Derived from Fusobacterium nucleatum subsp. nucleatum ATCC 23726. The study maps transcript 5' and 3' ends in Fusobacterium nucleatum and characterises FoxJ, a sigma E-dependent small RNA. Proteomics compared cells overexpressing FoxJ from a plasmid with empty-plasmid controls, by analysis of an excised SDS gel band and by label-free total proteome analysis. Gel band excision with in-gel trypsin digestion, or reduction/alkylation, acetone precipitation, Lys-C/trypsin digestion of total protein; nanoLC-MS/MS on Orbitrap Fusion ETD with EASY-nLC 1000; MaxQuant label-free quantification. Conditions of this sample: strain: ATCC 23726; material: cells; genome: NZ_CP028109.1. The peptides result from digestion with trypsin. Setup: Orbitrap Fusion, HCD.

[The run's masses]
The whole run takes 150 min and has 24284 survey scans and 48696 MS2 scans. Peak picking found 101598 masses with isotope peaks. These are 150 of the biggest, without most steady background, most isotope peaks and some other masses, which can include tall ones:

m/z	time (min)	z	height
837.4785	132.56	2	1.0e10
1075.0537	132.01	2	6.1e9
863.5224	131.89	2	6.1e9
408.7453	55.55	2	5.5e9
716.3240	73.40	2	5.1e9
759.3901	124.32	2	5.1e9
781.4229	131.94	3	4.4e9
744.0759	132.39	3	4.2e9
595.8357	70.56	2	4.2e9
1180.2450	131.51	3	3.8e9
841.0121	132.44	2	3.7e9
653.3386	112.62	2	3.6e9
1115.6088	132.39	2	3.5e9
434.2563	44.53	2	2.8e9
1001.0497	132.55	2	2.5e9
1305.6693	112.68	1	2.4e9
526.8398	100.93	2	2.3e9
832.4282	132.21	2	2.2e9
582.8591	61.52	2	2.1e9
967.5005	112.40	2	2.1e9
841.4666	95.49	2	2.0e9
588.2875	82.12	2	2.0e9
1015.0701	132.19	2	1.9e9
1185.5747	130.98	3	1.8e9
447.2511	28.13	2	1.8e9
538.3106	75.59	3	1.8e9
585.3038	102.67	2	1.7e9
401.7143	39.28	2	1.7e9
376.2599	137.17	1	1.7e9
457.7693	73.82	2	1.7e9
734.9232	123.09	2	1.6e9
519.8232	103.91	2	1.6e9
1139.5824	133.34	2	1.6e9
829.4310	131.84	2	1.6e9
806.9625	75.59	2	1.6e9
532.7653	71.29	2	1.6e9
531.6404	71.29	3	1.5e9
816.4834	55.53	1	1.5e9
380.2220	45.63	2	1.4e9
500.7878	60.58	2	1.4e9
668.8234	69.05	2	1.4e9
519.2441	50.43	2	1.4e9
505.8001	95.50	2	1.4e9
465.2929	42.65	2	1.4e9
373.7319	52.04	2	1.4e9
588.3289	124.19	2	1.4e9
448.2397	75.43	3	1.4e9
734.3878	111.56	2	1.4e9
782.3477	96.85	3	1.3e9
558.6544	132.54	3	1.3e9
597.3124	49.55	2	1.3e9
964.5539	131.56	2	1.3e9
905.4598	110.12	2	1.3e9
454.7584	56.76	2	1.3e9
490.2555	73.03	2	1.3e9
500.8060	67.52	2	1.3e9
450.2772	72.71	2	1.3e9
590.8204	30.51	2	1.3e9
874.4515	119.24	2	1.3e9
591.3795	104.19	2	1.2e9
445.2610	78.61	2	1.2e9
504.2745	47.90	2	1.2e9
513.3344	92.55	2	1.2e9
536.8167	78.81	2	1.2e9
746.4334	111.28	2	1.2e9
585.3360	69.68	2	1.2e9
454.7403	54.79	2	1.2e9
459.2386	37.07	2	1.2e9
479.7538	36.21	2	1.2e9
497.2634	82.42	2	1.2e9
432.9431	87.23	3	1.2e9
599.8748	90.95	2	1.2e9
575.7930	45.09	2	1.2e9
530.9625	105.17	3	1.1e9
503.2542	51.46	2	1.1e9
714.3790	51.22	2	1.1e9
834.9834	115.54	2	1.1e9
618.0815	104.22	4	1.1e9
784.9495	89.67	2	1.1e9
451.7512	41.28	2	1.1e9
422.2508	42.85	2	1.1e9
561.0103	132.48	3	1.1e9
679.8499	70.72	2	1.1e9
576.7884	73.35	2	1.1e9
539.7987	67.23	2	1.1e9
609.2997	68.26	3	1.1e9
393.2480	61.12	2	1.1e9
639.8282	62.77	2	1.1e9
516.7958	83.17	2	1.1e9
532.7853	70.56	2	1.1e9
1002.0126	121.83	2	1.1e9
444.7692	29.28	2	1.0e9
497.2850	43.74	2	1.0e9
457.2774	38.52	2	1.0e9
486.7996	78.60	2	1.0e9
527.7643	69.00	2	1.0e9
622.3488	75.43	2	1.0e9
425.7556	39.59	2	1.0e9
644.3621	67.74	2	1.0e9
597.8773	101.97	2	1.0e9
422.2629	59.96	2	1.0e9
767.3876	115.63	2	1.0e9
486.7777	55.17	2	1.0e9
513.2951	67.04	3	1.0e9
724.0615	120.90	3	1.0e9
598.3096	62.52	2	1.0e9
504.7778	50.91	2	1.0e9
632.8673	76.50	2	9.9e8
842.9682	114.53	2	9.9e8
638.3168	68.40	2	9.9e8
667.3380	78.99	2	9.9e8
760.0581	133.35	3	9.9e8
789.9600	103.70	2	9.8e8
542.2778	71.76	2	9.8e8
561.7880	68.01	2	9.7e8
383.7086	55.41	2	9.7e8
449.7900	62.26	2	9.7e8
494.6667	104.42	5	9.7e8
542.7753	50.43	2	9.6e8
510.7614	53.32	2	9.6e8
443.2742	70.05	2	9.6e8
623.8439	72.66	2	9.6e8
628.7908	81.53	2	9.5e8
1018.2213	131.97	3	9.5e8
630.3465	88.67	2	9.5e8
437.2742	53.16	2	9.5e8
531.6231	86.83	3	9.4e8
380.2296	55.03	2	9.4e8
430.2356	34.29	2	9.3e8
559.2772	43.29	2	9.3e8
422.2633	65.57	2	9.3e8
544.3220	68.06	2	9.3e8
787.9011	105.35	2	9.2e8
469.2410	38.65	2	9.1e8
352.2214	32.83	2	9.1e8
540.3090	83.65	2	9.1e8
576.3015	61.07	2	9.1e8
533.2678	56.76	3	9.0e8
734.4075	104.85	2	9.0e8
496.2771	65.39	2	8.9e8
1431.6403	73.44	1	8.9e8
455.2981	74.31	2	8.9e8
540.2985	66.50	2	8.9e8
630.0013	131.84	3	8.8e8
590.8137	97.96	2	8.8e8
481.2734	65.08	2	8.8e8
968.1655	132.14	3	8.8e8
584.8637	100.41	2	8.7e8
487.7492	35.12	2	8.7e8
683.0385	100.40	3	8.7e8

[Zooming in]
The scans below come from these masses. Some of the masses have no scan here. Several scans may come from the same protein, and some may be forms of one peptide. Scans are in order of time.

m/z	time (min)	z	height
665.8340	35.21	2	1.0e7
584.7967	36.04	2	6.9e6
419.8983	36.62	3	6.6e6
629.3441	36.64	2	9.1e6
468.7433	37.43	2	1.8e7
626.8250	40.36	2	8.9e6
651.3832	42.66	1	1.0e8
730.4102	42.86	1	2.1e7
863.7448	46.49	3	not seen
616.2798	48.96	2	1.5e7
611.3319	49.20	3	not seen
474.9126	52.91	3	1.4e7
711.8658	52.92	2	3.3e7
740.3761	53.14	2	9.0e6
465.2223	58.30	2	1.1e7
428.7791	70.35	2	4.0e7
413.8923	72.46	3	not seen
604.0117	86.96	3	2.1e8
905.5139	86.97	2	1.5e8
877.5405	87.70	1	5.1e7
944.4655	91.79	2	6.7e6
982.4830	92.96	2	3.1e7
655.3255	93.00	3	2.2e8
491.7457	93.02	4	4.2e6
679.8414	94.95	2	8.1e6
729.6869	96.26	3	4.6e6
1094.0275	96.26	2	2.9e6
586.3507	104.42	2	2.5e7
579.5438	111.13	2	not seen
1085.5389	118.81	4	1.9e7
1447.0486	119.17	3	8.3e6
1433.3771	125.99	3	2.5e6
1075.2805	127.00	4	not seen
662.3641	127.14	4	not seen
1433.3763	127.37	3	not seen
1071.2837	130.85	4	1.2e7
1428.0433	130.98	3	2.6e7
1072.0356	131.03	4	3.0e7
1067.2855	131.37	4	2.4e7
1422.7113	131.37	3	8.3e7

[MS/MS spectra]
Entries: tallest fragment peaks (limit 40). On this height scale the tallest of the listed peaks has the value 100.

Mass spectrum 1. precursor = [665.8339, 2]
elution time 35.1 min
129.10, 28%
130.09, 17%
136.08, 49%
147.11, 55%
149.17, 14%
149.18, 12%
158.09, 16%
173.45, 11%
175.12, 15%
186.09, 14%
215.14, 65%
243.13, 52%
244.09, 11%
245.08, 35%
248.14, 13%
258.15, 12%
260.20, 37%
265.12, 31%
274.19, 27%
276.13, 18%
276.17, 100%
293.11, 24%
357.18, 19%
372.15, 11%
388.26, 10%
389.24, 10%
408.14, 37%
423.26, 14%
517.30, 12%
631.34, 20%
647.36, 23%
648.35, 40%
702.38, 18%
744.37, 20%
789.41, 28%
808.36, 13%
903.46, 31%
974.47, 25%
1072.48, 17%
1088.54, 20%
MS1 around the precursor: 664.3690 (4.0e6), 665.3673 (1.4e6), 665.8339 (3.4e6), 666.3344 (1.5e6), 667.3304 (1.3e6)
Interpretation: IENANSANEQIK (99%)
Protein: Oligoendopeptidase, M3 family (HMPREF0397_0887, D5RCF2)
Peak assignments: 129.10 y1-18, 130.09 y1-17, 147.11 y1, 215.14 a2, 243.13 b2, 260.20 y2, 357.18 b3, 372.15 internal NEQ, 388.26 y3, 517.30 y4, 631.34 y5, 702.38 y6, 789.41 y7, 903.46 y8, 1088.54 y10

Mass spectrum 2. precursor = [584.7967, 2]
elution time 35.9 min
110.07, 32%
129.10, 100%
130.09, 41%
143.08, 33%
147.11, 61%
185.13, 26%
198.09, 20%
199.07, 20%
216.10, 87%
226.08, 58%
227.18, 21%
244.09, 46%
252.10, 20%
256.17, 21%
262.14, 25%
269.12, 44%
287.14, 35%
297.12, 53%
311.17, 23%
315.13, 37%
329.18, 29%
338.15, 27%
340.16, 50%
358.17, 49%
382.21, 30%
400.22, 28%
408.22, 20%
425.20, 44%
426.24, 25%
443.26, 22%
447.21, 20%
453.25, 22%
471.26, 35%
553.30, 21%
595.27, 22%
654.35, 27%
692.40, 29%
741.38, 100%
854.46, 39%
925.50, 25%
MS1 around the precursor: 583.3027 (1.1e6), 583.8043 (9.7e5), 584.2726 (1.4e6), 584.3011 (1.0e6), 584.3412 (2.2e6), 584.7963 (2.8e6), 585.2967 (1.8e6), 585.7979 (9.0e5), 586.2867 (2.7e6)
Interpretation: ENALSTKYDK (99%)
Protein: Oligoendopeptidase, M3 family (HMPREF0397_0887, D5RCF2)
Peak assignments: 129.10 y1-18, 130.09 y1-17, 147.11 y1, 185.13 internal AL, 216.10 a2, 226.08 b2-18, 244.09 b2, 262.14 y2, 287.14 a3, 297.12 b3-18, 315.13 b3, 425.20 y3, 553.30 y4, 654.35 y5, 741.38 y6, 854.46 y7, 925.50 y8

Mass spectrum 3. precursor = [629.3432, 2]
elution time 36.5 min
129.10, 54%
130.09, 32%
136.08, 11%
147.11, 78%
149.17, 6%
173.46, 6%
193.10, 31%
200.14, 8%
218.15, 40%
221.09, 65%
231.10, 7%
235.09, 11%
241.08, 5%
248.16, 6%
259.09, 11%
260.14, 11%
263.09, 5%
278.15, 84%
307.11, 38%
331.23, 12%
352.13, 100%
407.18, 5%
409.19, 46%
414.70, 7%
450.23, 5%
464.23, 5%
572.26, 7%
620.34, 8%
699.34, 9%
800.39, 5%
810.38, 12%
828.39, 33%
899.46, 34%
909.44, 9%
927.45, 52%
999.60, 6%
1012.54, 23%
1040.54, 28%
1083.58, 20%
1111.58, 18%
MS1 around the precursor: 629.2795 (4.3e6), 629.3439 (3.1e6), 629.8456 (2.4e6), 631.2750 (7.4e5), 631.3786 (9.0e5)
Interpretation: EEVERGQVLAK (99%)
Protein: Elongation factor Tu (tuf, Q8R603)
Peak assignments: 129.10 y1-18, 130.09 y1-17, 147.11 y1, 200.14 y2-18, 218.15 y2, 231.10 a2, 241.08 b2-18, 259.09 b2, 331.23 y3, 414.70 b7(2+), 464.23 b8(2+), 620.34 prec-18(2+), 800.39 a7, 810.38 b7-18, 828.39 b7, 899.46 a8, 909.44 b8-18, 927.45 b8, 999.60 y9, 1012.54 a9, 1040.54 b9, 1083.58 a10, 1111.58 b10

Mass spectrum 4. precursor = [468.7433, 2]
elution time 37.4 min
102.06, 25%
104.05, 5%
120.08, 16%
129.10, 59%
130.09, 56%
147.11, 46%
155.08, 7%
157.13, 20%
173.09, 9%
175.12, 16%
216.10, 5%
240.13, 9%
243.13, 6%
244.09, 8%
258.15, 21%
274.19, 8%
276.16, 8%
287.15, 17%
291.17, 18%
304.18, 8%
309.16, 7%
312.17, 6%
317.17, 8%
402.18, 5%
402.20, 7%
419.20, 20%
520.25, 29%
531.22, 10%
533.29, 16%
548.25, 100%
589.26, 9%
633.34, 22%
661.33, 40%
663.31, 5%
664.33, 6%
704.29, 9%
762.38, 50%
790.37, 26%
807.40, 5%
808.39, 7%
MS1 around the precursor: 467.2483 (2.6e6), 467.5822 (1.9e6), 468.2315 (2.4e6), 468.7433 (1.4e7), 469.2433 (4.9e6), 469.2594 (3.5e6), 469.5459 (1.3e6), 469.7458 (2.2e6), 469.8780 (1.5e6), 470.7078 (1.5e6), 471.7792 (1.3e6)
Interpretation: FRDELEK (99%)
Protein: Oligoendopeptidase, M3 family (HMPREF0397_0887, D5RCF2)
Peak assignments: 102.06 imm. E, 120.08 imm. F, 129.10 y1-18, 130.09 y1-17, 147.11 y1, 243.13 internal EL, 258.15 y2-18, 276.16 y2, 287.15 b2-17, 304.18 b2, 402.18 b3-17, 419.20 b3, 520.25 a4, 531.22 b4-17, 548.25 b4, 633.34 a5, 661.33 b5, 762.38 a6, 790.37 b6

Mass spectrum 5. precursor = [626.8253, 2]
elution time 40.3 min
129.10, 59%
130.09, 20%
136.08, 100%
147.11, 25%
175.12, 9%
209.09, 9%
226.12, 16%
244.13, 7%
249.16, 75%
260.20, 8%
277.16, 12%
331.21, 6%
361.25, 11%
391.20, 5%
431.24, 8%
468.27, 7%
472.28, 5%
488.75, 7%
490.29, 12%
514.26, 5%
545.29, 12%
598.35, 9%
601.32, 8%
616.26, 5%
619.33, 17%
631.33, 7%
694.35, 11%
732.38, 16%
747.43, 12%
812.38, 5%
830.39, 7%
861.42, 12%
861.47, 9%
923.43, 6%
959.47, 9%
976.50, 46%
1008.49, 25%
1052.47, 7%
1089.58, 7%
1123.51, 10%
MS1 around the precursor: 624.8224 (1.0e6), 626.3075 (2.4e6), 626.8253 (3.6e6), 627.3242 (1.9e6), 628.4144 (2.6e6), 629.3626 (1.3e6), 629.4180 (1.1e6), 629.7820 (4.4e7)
Interpretation: YLDNKEETLK (99%)
Protein: Oligoendopeptidase, M3 family (HMPREF0397_0887, D5RCF2)
Peak assignments: 129.10 y1-18, 130.09 y1-17, 136.08 imm. Y, 147.11 y1, 249.16 a2, 260.20 y2, 277.16 b2, 361.25 y3, 431.24 y7(2+), 472.28 y4-18, 488.75 y8(2+), 490.29 y4, 545.29 y9(2+), 601.32 y5-18, 619.33 y5, 747.43 y6, 861.47 y7, 959.47 y8-17, 976.50 y8, 1089.58 y9

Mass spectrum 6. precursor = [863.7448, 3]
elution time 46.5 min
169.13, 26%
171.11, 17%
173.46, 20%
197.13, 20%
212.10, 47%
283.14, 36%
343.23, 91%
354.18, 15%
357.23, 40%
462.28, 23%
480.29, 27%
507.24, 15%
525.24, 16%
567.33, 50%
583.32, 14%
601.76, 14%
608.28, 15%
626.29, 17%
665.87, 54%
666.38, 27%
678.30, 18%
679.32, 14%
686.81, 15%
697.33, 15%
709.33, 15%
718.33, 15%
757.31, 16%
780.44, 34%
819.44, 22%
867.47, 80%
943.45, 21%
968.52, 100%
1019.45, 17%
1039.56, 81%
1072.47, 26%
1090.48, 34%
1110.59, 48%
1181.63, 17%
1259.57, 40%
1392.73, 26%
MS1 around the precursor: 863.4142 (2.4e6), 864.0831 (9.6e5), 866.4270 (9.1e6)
Interpretation: no confident match

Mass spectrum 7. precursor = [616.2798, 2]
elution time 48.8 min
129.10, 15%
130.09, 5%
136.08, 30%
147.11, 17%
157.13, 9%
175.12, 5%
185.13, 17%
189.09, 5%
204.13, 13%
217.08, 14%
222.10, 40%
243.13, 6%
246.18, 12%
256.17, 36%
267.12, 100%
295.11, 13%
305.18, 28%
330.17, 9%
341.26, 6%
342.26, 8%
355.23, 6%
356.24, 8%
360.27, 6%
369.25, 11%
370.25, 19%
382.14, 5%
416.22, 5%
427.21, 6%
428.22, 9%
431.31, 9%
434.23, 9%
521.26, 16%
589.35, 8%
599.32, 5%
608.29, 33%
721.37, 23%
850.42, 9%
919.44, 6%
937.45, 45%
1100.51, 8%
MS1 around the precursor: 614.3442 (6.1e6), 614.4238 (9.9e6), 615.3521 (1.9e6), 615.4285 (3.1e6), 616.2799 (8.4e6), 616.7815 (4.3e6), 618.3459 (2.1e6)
Interpretation: MYSELSSETGK (99%)
Protein: Oligoendopeptidase, M3 family (HMPREF0397_0887, D5RCF2)
Peak assignments: 129.10 y1-18, 130.09 y1-17, 136.08 imm. Y, 147.11 y1, 189.09 internal SE-28, 204.13 y2, 217.08 internal SE, 243.13 internal EL, 267.12 a2, 295.11 b2, 305.18 y3, 330.17 internal SEL, 382.14 b3, 416.22 y4-18, 434.23 y4, 521.26 y5, 608.29 y6, 721.37 y7, 850.42 y8, 919.44 y9-18, 937.45 y9, 1100.51 y10

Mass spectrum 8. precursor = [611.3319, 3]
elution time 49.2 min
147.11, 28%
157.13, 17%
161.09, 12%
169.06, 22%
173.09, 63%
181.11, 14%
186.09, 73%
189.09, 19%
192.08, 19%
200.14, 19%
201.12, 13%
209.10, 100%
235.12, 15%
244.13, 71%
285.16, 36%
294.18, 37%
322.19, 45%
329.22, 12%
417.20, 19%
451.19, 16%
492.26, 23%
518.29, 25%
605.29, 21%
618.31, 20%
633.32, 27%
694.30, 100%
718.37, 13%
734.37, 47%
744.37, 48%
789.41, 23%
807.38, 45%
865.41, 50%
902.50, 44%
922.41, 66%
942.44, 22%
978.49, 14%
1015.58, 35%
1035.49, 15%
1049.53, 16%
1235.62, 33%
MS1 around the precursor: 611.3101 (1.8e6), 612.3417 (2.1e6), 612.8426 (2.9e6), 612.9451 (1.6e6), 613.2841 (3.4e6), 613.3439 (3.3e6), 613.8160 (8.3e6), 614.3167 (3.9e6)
Interpretation: GQVLAKPGSIHPHTN(deam)FK (85%)
Protein: Elongation factor Tu (tuf, Q8R603)
Peak assignments: 147.11 y1, 169.06 b2-17, 186.09 b2, 285.16 b3, 294.18 y2, 451.19 internal PHTN(deam), 492.26 internal PGSIH, 618.31 y11(2+), 744.37 y6, 1235.62 y11

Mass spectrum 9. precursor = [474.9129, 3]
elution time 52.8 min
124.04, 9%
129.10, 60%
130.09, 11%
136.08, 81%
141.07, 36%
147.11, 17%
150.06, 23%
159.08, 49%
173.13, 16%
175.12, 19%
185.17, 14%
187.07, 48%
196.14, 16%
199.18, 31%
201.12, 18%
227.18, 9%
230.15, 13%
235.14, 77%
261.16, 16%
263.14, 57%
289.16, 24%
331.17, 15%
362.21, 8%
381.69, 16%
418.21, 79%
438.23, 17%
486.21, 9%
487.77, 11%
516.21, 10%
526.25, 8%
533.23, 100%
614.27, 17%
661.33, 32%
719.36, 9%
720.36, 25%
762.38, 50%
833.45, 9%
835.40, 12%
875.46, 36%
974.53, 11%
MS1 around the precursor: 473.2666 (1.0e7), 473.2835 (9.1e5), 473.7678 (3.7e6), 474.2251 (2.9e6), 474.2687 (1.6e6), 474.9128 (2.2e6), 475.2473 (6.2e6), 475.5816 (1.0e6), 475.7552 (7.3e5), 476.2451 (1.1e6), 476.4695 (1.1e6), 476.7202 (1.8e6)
Interpretation: GEVYVLTKDEGGR (99%)
Protein: Elongation factor Tu (tuf, Q8R603)
Peak assignments: 136.08 imm. Y, 159.08 a2, 175.12 y1, 187.07 b2, 230.15 internal TK, 235.14 internal VY-28, 263.14 internal VY, 289.16 y3, 331.17 y6(2+), 362.21 internal VYV, 381.69 y7(2+), 418.21 y4, 438.23 y8(2+), 487.77 y9(2+), 516.21 y5-17, 533.23 y5, 661.33 y6, 762.38 y7, 875.46 y8, 974.53 y9

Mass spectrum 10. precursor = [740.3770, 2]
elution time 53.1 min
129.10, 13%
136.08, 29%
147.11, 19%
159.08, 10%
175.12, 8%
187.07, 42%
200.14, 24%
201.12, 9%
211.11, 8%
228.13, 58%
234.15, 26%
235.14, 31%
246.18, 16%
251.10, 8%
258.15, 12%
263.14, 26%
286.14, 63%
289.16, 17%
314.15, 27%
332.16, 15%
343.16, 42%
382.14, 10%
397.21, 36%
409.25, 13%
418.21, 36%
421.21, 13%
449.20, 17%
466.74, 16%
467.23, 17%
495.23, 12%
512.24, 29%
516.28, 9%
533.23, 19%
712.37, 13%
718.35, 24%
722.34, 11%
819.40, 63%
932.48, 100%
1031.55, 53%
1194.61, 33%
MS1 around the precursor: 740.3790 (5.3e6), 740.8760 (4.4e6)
Compared with scan 9, this peptide measures about 57.02 Da heavier. The peaks in common include that scan's b2, y1, y3, y4 and y5. Shifted by that mass, divided by the ion's charge: scan 9's y6 to 718.35, y7 to 819.40, y8 to 932.48, y8(2+) to 466.74, y9 to 1031.55.
Interpretation: GEVYVLTK(cam)DEGGR (75%)
Protein: Elongation factor Tu (tuf, Q8R603), if the peptide is right
Peak assignments: 136.08 imm. Y, 159.08 a2, 175.12 y1, 187.07 b2, 235.14 internal VY-28, 258.15 a3, 263.14 internal VY, 286.14 b3, 289.16 y3, 418.21 y4, 421.21 a4, 449.20 b4, 466.74 y8(2+), 516.28 y9(2+), 533.23 y5, 718.35 y6, 819.40 y7, 932.48 y8, 1031.55 y9, 1194.61 y10

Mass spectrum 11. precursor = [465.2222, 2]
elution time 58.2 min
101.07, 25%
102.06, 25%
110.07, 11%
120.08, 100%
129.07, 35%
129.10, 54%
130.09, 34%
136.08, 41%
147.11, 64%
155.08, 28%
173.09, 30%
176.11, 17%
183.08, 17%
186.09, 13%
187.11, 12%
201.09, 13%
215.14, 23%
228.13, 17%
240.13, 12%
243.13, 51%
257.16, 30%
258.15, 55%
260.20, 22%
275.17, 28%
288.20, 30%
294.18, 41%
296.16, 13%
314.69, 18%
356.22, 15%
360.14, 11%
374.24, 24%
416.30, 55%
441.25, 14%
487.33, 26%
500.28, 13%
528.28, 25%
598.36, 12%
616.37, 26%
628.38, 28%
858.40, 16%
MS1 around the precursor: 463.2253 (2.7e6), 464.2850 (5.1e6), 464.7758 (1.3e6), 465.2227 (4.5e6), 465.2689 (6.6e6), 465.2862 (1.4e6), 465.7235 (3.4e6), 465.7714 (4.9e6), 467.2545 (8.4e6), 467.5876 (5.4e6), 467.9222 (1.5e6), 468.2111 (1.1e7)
Interpretation: AGGSESFFK (99%)
Protein: Oligoendopeptidase, M3 family (HMPREF0397_0887, D5RCF2)
Peak assignments: 101.07 a2, 102.06 imm. E, 120.08 imm. F, 129.07 b2, 129.10 y1-18, 130.09 y1-17, 147.11 y1, 186.09 b3, 294.18 y2, 441.25 y3, 528.28 y4, 858.40 y8

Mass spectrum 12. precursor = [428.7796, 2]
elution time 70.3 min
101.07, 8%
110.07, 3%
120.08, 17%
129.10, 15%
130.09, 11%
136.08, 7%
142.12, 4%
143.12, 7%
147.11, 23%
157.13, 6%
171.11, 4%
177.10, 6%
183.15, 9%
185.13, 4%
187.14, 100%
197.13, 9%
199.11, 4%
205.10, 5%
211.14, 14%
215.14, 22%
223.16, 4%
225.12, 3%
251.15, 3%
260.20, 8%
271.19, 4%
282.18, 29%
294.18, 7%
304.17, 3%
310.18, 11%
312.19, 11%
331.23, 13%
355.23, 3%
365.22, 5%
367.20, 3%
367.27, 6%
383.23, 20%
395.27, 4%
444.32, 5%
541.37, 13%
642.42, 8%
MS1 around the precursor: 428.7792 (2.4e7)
Interpretation: TLTPLAIK (99%)
Protein: Oligoendopeptidase, M3 family (HMPREF0397_0887, D5RCF2)
Peak assignments: 129.10 y1-18, 130.09 y1-17, 147.11 y1, 157.13 internal LA-28, 171.11 internal TP-28, 183.15 internal PL-28, 185.13 internal LA, 187.14 a2, 197.13 b2-18, 199.11 internal TP, 211.14 internal PL, 215.14 b2, 260.20 y2, 271.19 y5(2+), 282.18 internal PLA, 294.18 internal LTP-18, 312.19 internal LTP, 331.23 y3, 383.23 internal TPLA, 395.27 internal PLAI, 444.32 y4, 541.37 y5, 642.42 y6

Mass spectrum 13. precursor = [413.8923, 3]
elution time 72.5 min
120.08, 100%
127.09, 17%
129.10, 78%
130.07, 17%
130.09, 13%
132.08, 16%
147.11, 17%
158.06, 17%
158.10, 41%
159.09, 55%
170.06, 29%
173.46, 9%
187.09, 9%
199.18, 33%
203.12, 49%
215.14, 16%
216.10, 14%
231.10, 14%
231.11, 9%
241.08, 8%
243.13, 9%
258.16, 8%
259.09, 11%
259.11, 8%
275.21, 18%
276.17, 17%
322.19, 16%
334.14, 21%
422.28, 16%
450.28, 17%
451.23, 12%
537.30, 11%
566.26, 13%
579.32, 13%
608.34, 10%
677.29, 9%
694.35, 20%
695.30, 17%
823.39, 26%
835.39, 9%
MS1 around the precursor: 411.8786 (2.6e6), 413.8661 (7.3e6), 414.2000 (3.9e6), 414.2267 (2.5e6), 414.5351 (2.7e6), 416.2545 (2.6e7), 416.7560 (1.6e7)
Interpretation: IIEEFADFKK (99%)
Protein: Oligoendopeptidase, M3 family (HMPREF0397_0887, D5RCF2)
Peak assignments: 120.08 imm. F, 129.10 y1-18, 130.09 y1-17, 147.11 y1, 199.18 a2, 275.21 y2, 334.14 internal FAD, 422.28 y3, 537.30 y4, 608.34 y5
Another precursor seems to contribute: MVWEDEFRK/3 at m/z 413.87, with 450.28 y3, 579.32 y4, 694.35 y5, 823.39 y6

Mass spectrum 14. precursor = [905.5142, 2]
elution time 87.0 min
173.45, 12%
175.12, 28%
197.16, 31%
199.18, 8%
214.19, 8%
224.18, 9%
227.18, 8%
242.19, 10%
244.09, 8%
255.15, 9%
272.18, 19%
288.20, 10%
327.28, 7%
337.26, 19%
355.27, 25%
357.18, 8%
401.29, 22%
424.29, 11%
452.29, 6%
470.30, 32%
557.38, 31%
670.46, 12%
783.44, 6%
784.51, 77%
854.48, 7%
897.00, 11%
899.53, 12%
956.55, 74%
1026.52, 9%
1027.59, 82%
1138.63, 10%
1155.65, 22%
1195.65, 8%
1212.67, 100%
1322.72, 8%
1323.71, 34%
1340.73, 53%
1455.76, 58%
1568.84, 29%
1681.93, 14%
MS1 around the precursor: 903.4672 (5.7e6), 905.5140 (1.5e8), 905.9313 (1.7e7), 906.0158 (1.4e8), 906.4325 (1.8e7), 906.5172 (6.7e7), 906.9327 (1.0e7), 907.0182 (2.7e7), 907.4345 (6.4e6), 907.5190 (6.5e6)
Interpretation: KLLDQGQAGDNIGVLLR (99%)
Protein: Elongation factor Tu (tuf, Q8R603)
Peak assignments: 175.12 y1, 199.18 internal LL-28, 214.19 a2, 224.18 b2-18, 227.18 internal LL, 242.19 b2, 244.09 internal DQ, 288.20 y2, 327.28 a3, 337.26 b3-18, 355.27 b3, 357.18 internal LDQ, 401.29 y3, 452.29 b4-18, 470.30 b4, 557.38 y5, 670.46 y6, 783.44 b7, 784.51 y7, 854.48 b8, 897.00 prec-17(2+), 899.53 y8, 956.55 y9, 1026.52 b10, 1027.59 y10, 1138.63 y11-17, 1155.65 y11, 1195.65 y12-17, 1212.67 y12, 1322.72 y13-18, 1323.71 y13-17, 1340.73 y13, 1455.76 y14, 1568.84 y15, 1681.93 y16

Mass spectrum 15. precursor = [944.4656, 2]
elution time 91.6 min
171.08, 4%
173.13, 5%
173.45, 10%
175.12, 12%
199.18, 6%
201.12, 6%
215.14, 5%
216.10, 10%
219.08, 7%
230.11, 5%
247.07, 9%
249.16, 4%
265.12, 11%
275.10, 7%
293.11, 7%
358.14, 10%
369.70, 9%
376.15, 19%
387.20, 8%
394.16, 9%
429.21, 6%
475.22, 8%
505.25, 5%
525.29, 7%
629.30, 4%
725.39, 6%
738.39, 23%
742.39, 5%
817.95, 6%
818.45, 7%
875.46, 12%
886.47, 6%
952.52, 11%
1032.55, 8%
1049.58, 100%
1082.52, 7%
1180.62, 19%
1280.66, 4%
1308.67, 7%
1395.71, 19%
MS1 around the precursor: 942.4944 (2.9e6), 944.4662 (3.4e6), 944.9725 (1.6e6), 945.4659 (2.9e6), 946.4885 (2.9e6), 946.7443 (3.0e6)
Interpretation: EYTVSQMPPLLQNPDR (99%)
Protein: Oligoendopeptidase, M3 family (HMPREF0397_0887, D5RCF2)
Peak assignments: 173.13 internal TV-28, 175.12 y1, 201.12 internal TV, 216.10 internal SQ, 265.12 a2, 275.10 b2-18, 293.11 b2, 376.15 b3-18, 387.20 y3, 394.16 b3, 475.22 b4-18, 525.29 y9(2+), 629.30 y5, 742.39 y6, 952.52 y8, 1032.55 y9-17, 1049.58 y9, 1180.62 y10, 1308.67 y11, 1395.71 y12

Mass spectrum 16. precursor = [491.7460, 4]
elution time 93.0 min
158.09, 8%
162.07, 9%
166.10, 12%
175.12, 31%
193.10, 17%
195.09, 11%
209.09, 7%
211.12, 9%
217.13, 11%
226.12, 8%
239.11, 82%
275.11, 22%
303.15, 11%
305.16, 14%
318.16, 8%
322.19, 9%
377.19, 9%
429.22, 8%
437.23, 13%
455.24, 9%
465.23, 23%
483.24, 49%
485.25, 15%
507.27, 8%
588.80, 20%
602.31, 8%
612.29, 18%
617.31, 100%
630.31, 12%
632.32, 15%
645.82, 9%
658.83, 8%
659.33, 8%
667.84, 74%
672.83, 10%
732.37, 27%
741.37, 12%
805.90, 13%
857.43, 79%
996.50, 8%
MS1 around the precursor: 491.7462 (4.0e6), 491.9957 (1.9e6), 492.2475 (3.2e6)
Interpretation: HTPFFTGYRPQFYFR (99%)
Protein: Elongation factor Tu (tuf, Q8R603)
Peak assignments: 158.09 y1-17, 175.12 y1, 211.12 a2, 226.12 internal PQ, 239.11 b2, 305.16 y2-17, 318.16 b3-18, 322.19 y2, 377.19 internal GYR, 429.22 y6(2+), 455.24 a4, 465.23 b4-18, 483.24 b4, 485.25 y3, 507.27 y7(2+), 588.80 y8(2+), 602.31 a5, 612.29 b5-18, 617.31 y9(2+), 630.31 b5, 632.32 y4, 658.83 y10-18(2+), 659.33 y10-17(2+), 667.84 y10(2+), 732.37 y11-18(2+), 741.37 y11(2+), 805.90 y12-18(2+), 857.43 y6, 996.50 y7-17

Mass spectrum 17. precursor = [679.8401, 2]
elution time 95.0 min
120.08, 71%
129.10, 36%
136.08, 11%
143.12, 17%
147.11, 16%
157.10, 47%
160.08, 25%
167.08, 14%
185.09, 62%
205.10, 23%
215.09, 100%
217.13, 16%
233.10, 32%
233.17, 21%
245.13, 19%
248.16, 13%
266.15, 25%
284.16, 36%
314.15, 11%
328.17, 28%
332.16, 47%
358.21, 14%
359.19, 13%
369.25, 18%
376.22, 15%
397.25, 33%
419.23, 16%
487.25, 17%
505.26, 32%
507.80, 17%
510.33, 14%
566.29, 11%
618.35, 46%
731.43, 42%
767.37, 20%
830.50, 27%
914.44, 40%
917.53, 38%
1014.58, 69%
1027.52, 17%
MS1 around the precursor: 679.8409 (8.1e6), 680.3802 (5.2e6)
Interpretation: SPFIFSNFNGTK (99%)
Protein: Oligoendopeptidase, M3 family (HMPREF0397_0887, D5RCF2)
Peak assignments: 120.08 imm. F, 129.10 y1-18, 147.11 y1, 157.10 a2, 167.08 b2-18, 185.09 b2, 248.16 y2, 314.15 b3-18, 332.16 b3, 358.21 internal PFI, 419.23 y4, 505.26 y9-18(2+), 566.29 y5, 767.37 y7, 914.44 y8, 1027.52 y9
Another precursor seems to contribute: MTLPSVIIEQTK/2 at m/z 680.38, with 233.10 b2, 376.22 y3, 618.35 y5, 731.43 y6, 830.50 y7, 917.53 y8, 1014.58 y9

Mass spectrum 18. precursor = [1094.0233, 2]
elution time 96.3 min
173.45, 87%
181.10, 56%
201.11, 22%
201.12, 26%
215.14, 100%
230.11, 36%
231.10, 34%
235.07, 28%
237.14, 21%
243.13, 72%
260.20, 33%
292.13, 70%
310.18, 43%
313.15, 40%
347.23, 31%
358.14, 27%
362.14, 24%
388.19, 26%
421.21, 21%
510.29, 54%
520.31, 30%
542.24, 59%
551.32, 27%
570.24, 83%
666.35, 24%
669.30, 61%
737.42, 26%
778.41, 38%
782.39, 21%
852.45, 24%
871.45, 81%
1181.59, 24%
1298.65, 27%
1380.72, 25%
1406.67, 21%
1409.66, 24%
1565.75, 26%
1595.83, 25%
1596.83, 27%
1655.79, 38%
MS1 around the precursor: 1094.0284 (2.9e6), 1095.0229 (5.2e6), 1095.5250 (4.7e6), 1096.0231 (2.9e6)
Interpretation: TEMAHVLGYENYIDLQYK (90%)
Protein: Oligoendopeptidase, M3 family (HMPREF0397_0887, D5RCF2)
Peak assignments: 231.10 b2, 310.18 y2, 362.14 b3, 421.21 y3-17, 542.24 a5, 551.32 y4, 570.24 b5, 666.35 y5, 669.30 b6, 782.39 b7

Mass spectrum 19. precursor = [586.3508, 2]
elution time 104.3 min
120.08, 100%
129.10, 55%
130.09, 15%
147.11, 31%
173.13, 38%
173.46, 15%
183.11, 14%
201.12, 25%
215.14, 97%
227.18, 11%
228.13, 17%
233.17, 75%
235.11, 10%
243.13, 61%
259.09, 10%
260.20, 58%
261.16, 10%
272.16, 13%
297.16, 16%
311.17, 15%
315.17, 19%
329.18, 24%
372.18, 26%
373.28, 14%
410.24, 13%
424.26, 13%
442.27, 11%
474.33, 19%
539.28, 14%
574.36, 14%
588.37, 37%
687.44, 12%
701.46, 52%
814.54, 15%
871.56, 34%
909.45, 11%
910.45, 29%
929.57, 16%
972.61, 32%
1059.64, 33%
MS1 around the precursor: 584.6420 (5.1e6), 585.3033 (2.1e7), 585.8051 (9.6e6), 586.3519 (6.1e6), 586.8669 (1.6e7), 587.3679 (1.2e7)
Interpretation: LEELLNSIKI (99%)
Protein: Oligoendopeptidase, M3 family (HMPREF0397_0887, D5RCF2)
Peak assignments: 215.14 a2, 243.13 b2, 260.20 y2, 297.16 internal LNS-18, 315.17 internal LNS, 372.18 b3, 373.28 y3, 574.36 y5, 687.44 y6, 929.57 y8
Another precursor seems to contribute: ISTGLLNTILK/2 at m/z 586.87, with 147.11 y1, 201.12 b2, 474.33 y4, 588.37 y5, 701.46 y6, 814.54 y7, 871.56 y8, 972.61 y9, 1059.64 y10

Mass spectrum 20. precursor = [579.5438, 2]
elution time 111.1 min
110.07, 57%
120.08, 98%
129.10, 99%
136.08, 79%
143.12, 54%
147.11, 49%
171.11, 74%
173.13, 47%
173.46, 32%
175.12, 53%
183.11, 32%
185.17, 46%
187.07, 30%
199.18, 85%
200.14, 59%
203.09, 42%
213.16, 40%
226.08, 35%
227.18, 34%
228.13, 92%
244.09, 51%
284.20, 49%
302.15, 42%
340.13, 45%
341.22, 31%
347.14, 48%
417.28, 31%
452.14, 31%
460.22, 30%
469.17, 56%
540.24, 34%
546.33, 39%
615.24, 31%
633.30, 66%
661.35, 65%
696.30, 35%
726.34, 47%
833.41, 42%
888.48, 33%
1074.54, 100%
Interpretation: unassigned

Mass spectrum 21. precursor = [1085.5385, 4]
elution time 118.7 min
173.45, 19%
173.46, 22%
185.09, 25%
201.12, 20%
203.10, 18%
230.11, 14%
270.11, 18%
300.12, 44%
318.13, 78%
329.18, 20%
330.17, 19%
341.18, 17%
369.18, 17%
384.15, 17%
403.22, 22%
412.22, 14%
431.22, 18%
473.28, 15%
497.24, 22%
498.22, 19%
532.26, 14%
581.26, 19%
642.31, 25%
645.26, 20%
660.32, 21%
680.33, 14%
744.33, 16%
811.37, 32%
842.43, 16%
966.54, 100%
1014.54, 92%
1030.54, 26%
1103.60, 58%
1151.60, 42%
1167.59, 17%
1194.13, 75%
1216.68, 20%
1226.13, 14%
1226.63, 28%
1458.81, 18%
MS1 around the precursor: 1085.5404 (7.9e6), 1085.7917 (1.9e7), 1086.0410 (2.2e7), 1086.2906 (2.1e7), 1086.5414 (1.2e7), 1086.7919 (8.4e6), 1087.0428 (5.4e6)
Interpretation: unknown

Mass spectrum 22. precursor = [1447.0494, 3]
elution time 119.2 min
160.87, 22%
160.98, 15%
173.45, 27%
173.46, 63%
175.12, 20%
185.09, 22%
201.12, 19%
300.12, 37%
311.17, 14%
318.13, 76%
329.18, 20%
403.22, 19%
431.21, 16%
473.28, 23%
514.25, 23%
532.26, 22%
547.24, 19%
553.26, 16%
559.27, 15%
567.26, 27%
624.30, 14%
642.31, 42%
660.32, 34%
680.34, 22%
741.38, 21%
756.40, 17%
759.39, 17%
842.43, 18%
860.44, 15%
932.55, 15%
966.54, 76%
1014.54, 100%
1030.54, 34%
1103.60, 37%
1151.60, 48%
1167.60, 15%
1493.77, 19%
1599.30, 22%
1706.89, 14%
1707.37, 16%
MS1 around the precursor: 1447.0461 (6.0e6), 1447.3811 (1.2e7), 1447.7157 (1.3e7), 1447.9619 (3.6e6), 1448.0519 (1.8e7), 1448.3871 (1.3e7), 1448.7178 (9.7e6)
Interpretation: unidentified

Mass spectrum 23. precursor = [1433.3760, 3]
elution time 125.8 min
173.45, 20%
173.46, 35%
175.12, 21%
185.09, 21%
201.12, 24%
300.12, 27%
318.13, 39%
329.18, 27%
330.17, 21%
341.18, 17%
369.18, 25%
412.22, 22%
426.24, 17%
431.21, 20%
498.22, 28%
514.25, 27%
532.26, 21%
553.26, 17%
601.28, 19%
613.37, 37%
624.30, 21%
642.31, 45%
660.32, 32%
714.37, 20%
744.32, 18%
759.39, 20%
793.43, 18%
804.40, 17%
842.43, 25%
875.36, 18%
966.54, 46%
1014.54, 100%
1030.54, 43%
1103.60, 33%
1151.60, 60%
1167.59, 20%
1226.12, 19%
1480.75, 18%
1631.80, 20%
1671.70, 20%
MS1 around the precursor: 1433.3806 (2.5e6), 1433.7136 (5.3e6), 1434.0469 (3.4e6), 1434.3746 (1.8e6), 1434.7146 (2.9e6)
Interpretation: TTDITGAVTLPDGVEMVM(ox)PGDNITM(ox)TVELIHPIAMEQGLR (50%); alternatively TTDITGAVTLPDGVEM(ox)VMPGDNITM(ox)TVELIHPIAMEQGLR (35%)
These differ only in where the modification sits.
Protein: Elongation factor Tu (tuf, Q8R603)
Peak assignments for the leading candidate: 175.12 y1, 185.09 b2-18, 201.12 internal VT, 300.12 b3-18, 318.13 b3, 329.18 internal NIT, 330.17 internal TDI, 369.18 internal PDGV, 431.21 b4, 498.22 internal PDGVE, 514.25 b5-18, 532.26 b5, 642.31 b7-18, 660.32 b7, 759.39 b8, 804.40 y7, 842.43 b9-18, 1014.54 y9, 1151.60 y10, 1167.59 b12-18, 1226.12 y22(2+)

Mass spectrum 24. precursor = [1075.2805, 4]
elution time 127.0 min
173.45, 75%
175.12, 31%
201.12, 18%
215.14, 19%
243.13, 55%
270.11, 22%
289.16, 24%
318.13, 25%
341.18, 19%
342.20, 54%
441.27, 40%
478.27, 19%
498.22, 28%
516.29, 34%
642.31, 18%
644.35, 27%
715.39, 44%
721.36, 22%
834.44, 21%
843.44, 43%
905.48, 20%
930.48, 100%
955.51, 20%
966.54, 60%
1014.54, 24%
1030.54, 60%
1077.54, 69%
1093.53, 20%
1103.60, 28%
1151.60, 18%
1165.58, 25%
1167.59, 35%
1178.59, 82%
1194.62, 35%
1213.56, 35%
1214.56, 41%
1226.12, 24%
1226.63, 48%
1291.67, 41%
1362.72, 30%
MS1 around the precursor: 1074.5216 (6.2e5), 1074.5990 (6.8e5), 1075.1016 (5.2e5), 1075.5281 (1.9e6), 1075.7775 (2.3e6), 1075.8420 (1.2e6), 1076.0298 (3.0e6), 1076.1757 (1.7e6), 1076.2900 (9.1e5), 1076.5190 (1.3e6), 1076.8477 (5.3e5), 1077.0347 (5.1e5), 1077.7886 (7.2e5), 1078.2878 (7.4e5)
Interpretation: TTDITGAVTLPDGVEMVM(ox)PGDNITMTVELIHPIAM(ox)EQGLR (25%); alternatively TTDITGAVTLPDGVEM(ox)VMPGDNITMTVELIHPIAM(ox)EQGLR (20%); alternatively TTDITGAVTLPDGVEMVM(ox)PGDNITM(ox)TVELIHPIAMEQGLR (5%)
These differ only in where the modification sits.
Protein: Elongation factor Tu (tuf, Q8R603), if the peptide is right
Peak assignments for the leading candidate: 175.12 y1, 318.13 b3, 642.31 b7-18, 955.51 b10-18, 966.54 y9-64, 1030.54 y9, 1103.60 y10-64, 1167.59 y10, 1226.12 y22(2+), 1226.63 y22(2+)+i

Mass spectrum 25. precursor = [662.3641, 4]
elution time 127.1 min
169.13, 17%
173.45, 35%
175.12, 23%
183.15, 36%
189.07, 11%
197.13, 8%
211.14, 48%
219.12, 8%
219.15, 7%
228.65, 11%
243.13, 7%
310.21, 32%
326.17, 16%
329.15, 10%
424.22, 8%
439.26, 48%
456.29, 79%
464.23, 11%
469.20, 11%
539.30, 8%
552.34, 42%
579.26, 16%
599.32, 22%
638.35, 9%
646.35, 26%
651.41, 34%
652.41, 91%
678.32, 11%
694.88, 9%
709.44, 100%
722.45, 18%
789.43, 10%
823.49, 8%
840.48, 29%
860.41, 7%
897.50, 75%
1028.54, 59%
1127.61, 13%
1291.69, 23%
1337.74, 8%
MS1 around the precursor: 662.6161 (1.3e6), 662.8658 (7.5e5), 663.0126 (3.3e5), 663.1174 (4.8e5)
Interpretation: unidentified

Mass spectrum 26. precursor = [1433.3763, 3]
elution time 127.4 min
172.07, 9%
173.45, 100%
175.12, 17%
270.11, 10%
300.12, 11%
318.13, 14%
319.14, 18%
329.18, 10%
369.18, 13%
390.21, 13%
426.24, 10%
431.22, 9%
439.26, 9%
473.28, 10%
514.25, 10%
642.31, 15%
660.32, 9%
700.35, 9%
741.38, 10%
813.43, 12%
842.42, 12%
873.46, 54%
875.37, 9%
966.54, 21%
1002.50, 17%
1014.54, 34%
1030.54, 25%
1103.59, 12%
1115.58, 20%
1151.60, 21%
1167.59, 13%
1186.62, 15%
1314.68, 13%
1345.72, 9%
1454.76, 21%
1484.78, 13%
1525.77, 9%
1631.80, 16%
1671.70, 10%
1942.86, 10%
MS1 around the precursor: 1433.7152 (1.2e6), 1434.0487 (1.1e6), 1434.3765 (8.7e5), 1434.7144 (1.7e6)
Interpretation: TTDITGAVTLPDGVEMVM(ox)PGDNITMTVELIHPIAM(ox)EQGLR (15%); alternatively TTDITGAVTLPDGVEMVMPGDNITM(ox)TVELIHPIAM(ox)EQGLR (10%); alternatively TTDITGAVTLPDGVEM(ox)VMPGDNITMTVELIHPIAM(ox)EQGLR (10%); alternatively TTDITGAVTLPDGVEMVM(ox)PGDNITM(ox)TVELIHPIAMEQGLR (10%)
These differ only in where the modification sits.
Protein: Elongation factor Tu (tuf, Q8R603), if the peptide is right
Peak assignments for the leading candidate: 175.12 y1, 270.11 internal PDG, 300.12 b3-18, 318.13 b3, 329.18 internal NIT, 369.18 internal PDGV, 431.22 b4, 473.28 y4, 514.25 b5-18, 642.31 b7-18, 660.32 b7, 741.38 b8-18, 842.42 b9-18, 966.54 y9-64, 1030.54 y9, 1103.59 y10-64, 1167.59 y10

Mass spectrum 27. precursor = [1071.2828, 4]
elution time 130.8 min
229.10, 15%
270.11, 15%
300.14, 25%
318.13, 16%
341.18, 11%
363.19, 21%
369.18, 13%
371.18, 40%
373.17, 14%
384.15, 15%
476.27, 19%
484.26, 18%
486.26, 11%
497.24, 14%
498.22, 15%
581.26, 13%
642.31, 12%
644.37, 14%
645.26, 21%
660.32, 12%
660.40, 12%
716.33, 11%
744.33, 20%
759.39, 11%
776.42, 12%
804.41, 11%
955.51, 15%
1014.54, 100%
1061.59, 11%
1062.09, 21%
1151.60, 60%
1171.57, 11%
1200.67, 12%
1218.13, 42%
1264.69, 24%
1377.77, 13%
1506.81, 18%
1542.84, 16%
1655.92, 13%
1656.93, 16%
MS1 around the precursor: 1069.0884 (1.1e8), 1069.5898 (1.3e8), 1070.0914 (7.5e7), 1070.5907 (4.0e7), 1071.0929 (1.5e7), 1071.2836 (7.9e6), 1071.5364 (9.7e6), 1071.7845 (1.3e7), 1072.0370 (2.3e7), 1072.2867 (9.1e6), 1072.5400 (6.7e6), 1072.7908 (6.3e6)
Interpretation: TTDITGAVTLPDGVEMVM(ox)PGDNITMTVELIHPIAMEQGLR (45%); alternatively TTDITGAVTLPDGVEM(ox)VMPGDNITMTVELIHPIAMEQGLR (40%)
These differ only in where the modification sits.
Protein: Elongation factor Tu (tuf, Q8R603)
Peak assignments for the leading candidate: 270.11 internal PDG, 318.13 b3, 369.18 internal PDGV, 384.15 internal PGDN, 497.24 internal PGDNI, 498.22 internal PDGVE, 642.31 b7-18, 660.32 b7, 759.39 b8, 804.41 y7, 955.51 b10-18, 1014.54 y9, 1151.60 y10, 1218.13 y22(2+), 1264.69 y11, 1377.77 y12, 1506.81 y13

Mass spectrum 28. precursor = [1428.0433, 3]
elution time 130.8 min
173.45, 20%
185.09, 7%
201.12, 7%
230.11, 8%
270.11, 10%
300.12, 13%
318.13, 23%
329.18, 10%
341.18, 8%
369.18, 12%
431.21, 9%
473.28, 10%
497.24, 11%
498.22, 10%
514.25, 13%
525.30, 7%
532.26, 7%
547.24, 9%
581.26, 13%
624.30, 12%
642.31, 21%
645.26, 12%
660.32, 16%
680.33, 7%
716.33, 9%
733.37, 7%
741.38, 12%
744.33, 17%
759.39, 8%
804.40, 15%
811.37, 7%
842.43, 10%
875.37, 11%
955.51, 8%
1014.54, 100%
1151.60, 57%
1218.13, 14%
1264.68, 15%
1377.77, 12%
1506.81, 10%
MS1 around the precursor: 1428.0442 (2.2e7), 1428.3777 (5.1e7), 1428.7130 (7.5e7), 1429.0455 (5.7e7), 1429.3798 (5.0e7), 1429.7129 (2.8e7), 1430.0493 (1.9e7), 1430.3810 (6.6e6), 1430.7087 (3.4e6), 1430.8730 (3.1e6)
Interpretation: TTDITGAVTLPDGVEMVM(ox)PGDNITMTVELIHPIAMEQGLR (45%); alternatively TTDITGAVTLPDGVEM(ox)VMPGDNITMTVELIHPIAMEQGLR (40%)
These differ only in where the modification sits.
Protein: Elongation factor Tu (tuf, Q8R603)
Peak assignments for the leading candidate: 185.09 b2-18, 201.12 internal VT, 230.11 internal TGA, 270.11 internal PDG, 300.12 b3-18, 318.13 b3, 329.18 internal NIT, 369.18 internal PDGV, 431.21 b4, 473.28 y4, 497.24 internal PGDNI, 498.22 internal PDGVE, 514.25 b5-18, 532.26 b5, 642.31 b7-18, 660.32 b7, 733.37 y6, 741.38 b8-18, 759.39 b8, 804.40 y7, 842.43 b9-18, 955.51 b10-18, 1014.54 y9, 1151.60 y10, 1218.13 y22(2+), 1264.68 y11, 1377.77 y12, 1506.81 y13

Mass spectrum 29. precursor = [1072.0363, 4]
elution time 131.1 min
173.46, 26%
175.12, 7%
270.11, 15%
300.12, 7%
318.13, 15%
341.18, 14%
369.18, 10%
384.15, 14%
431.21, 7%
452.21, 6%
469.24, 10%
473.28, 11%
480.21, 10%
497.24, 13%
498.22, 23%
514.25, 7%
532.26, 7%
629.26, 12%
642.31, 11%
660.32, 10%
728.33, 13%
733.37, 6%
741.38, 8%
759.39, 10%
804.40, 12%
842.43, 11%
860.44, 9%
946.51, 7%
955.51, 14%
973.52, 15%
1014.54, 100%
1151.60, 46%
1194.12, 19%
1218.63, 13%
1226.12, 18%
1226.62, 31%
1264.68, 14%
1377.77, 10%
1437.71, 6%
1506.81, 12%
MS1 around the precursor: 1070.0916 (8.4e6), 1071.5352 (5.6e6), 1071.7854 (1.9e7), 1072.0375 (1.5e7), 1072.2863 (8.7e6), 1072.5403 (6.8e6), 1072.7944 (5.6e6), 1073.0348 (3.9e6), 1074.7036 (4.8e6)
Interpretation: TTDITGAVTLPDGVEMVMPGDNITM(ox)TVELIHPIAMEQGLR at M+3 (80%)
Protein: Elongation factor Tu (tuf, Q8R603), if the peptide is right
Peak assignments: 175.12 y1, 270.11 internal PDG, 300.12 b3-18, 318.13 b3, 369.18 internal PDGV, 384.15 internal PGDN, 431.21 b4, 473.28 y4, 497.24 internal PGDNI, 498.22 internal PDGVE, 514.25 b5-18, 532.26 b5, 629.26 internal PDGVEM, 642.31 b7-18, 660.32 b7, 733.37 y6, 741.38 b8-18, 759.39 b8, 804.40 y7, 842.43 b9-18, 860.44 b9, 955.51 b10-18, 973.52 b10, 1014.54 y9, 1151.60 y10, 1194.12 y22-64(2+), 1226.12 y22(2+), 1226.62 y22(2+)+i, 1264.68 y11, 1377.77 y12, 1506.81 y13

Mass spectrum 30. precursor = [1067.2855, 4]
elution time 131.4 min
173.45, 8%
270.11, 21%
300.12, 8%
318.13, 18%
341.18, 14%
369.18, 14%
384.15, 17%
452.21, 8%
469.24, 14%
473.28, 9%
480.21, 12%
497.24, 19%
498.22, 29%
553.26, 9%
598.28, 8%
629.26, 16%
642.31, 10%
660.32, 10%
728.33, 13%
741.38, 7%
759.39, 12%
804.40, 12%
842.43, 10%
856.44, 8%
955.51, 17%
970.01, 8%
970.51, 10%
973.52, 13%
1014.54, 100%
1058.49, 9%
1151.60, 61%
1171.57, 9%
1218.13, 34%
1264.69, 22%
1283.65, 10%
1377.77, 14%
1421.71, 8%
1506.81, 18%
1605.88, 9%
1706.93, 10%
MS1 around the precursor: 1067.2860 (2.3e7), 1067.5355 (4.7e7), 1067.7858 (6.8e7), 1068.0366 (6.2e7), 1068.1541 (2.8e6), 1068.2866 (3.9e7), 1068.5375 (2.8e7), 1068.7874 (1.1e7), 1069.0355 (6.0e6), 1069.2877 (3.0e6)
Interpretation: TTDITGAVTLPDGVEMVMPGDNITMTVELIHPIAMEQGLR (90%)
Protein: Elongation factor Tu (tuf, Q8R603)
Peak assignments: 270.11 internal PDG, 300.12 b3-18, 318.13 b3, 369.18 internal PDGV, 384.15 internal PGDN, 473.28 y4, 497.24 internal PGDNI, 498.22 internal PDGVE, 598.28 internal PGDNIT, 629.26 internal PDGVEM, 642.31 b7-18, 660.32 b7, 741.38 b8-18, 759.39 b8, 804.40 y7, 842.43 b9-18, 955.51 b10-18, 970.01 y17(2+), 970.51 y17(2+)+i, 973.52 b10, 1014.54 y9, 1151.60 y10, 1218.13 y22(2+), 1264.69 y11, 1283.65 y23(2+), 1377.77 y12, 1506.81 y13, 1605.88 y14, 1706.93 y15

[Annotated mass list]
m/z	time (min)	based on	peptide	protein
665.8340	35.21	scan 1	IENANSANEQIK	Oligoendopeptidase, M3 family (D5RCF2)
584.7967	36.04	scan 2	ENALSTKYDK	Oligoendopeptidase, M3 family (D5RCF2)
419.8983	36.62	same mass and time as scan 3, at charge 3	EEVERGQVLAK	tuf
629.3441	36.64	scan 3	EEVERGQVLAK	tuf
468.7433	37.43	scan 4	FRDELEK	Oligoendopeptidase, M3 family (D5RCF2)
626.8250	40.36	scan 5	YLDNKEETLK	Oligoendopeptidase, M3 family (D5RCF2)
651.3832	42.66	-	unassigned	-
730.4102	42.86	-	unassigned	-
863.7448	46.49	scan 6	unassigned	-
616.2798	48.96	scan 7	MYSELSSETGK	Oligoendopeptidase, M3 family (D5RCF2)
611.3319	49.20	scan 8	GQVLAKPGSIHPHTN(deam)FK	tuf
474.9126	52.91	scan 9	GEVYVLTKDEGGR	tuf
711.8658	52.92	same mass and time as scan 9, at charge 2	GEVYVLTKDEGGR	tuf
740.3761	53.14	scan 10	GEVYVLTK(cam)DEGGR (uncertain)	tuf, if the peptide is right
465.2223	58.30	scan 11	AGGSESFFK	Oligoendopeptidase, M3 family (D5RCF2)
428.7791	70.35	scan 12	TLTPLAIK	Oligoendopeptidase, M3 family (D5RCF2)
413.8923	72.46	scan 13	IIEEFADFKK	Oligoendopeptidase, M3 family (D5RCF2)
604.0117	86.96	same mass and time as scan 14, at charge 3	KLLDQGQAGDNIGVLLR	tuf
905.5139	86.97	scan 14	KLLDQGQAGDNIGVLLR	tuf
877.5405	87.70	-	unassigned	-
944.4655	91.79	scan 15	EYTVSQMPPLLQNPDR	Oligoendopeptidase, M3 family (D5RCF2)
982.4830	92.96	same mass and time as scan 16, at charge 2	HTPFFTGYRPQFYFR	tuf
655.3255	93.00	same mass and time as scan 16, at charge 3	HTPFFTGYRPQFYFR	tuf
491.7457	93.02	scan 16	HTPFFTGYRPQFYFR	tuf
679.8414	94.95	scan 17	SPFIFSNFNGTK	Oligoendopeptidase, M3 family (D5RCF2)
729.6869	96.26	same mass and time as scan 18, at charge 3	TEMAHVLGYENYIDLQYK	Oligoendopeptidase, M3 family (D5RCF2)
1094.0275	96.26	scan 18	TEMAHVLGYENYIDLQYK	Oligoendopeptidase, M3 family (D5RCF2)
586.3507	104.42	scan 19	LEELLNSIKI	Oligoendopeptidase, M3 family (D5RCF2)
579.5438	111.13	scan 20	unassigned	-
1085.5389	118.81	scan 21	unassigned	-
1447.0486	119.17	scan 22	unassigned	-
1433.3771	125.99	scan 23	TTDITGAVTLPDGVEMVM(ox)PGDNITM(ox)TVELIHPIAMEQGLR (site uncertain)	tuf
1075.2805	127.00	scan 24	TTDITGAVTLPDGVEMVM(ox)PGDNITMTVELIHPIAM(ox)EQGLR (only a guess)	tuf, if the peptide is right
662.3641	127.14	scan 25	unassigned	-
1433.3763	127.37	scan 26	TTDITGAVTLPDGVEMVM(ox)PGDNITMTVELIHPIAM(ox)EQGLR (only a guess)	tuf, if the peptide is right
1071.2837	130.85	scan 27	TTDITGAVTLPDGVEMVM(ox)PGDNITMTVELIHPIAMEQGLR (site uncertain)	tuf
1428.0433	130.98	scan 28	TTDITGAVTLPDGVEMVM(ox)PGDNITMTVELIHPIAMEQGLR (site uncertain)	tuf
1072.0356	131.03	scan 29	TTDITGAVTLPDGVEMVMPGDNITM(ox)TVELIHPIAMEQGLR at M+3 (uncertain)	tuf, if the peptide is right
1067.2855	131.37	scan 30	TTDITGAVTLPDGVEMVMPGDNITMTVELIHPIAMEQGLR	tuf
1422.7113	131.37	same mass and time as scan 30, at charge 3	TTDITGAVTLPDGVEMVMPGDNITMTVELIHPIAMEQGLR	tuf

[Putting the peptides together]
- Scans 1, 2, 4, 5, 7, 11, 12, 13, 15, 17, 18 and 19: 12 peptides of Oligoendopeptidase, M3 family (HMPREF0397_0887, D5RCF2). These scans cover residues 27-48, 100-106, 133-142, 155-170, 203-220, 242-249, 293-303, 336-347, 502-511, 519-527 and 550-559 of its 559 residues.
- Scans 3, 8, 9, 14, 16, 23, 27, 28 and 30: 6 peptides of Elongation factor Tu (tuf, Q8R603). These scans cover residues 264-280 and 285-374 of its 394 residues. Scans 10, 24, 26 and 29 may belong here too.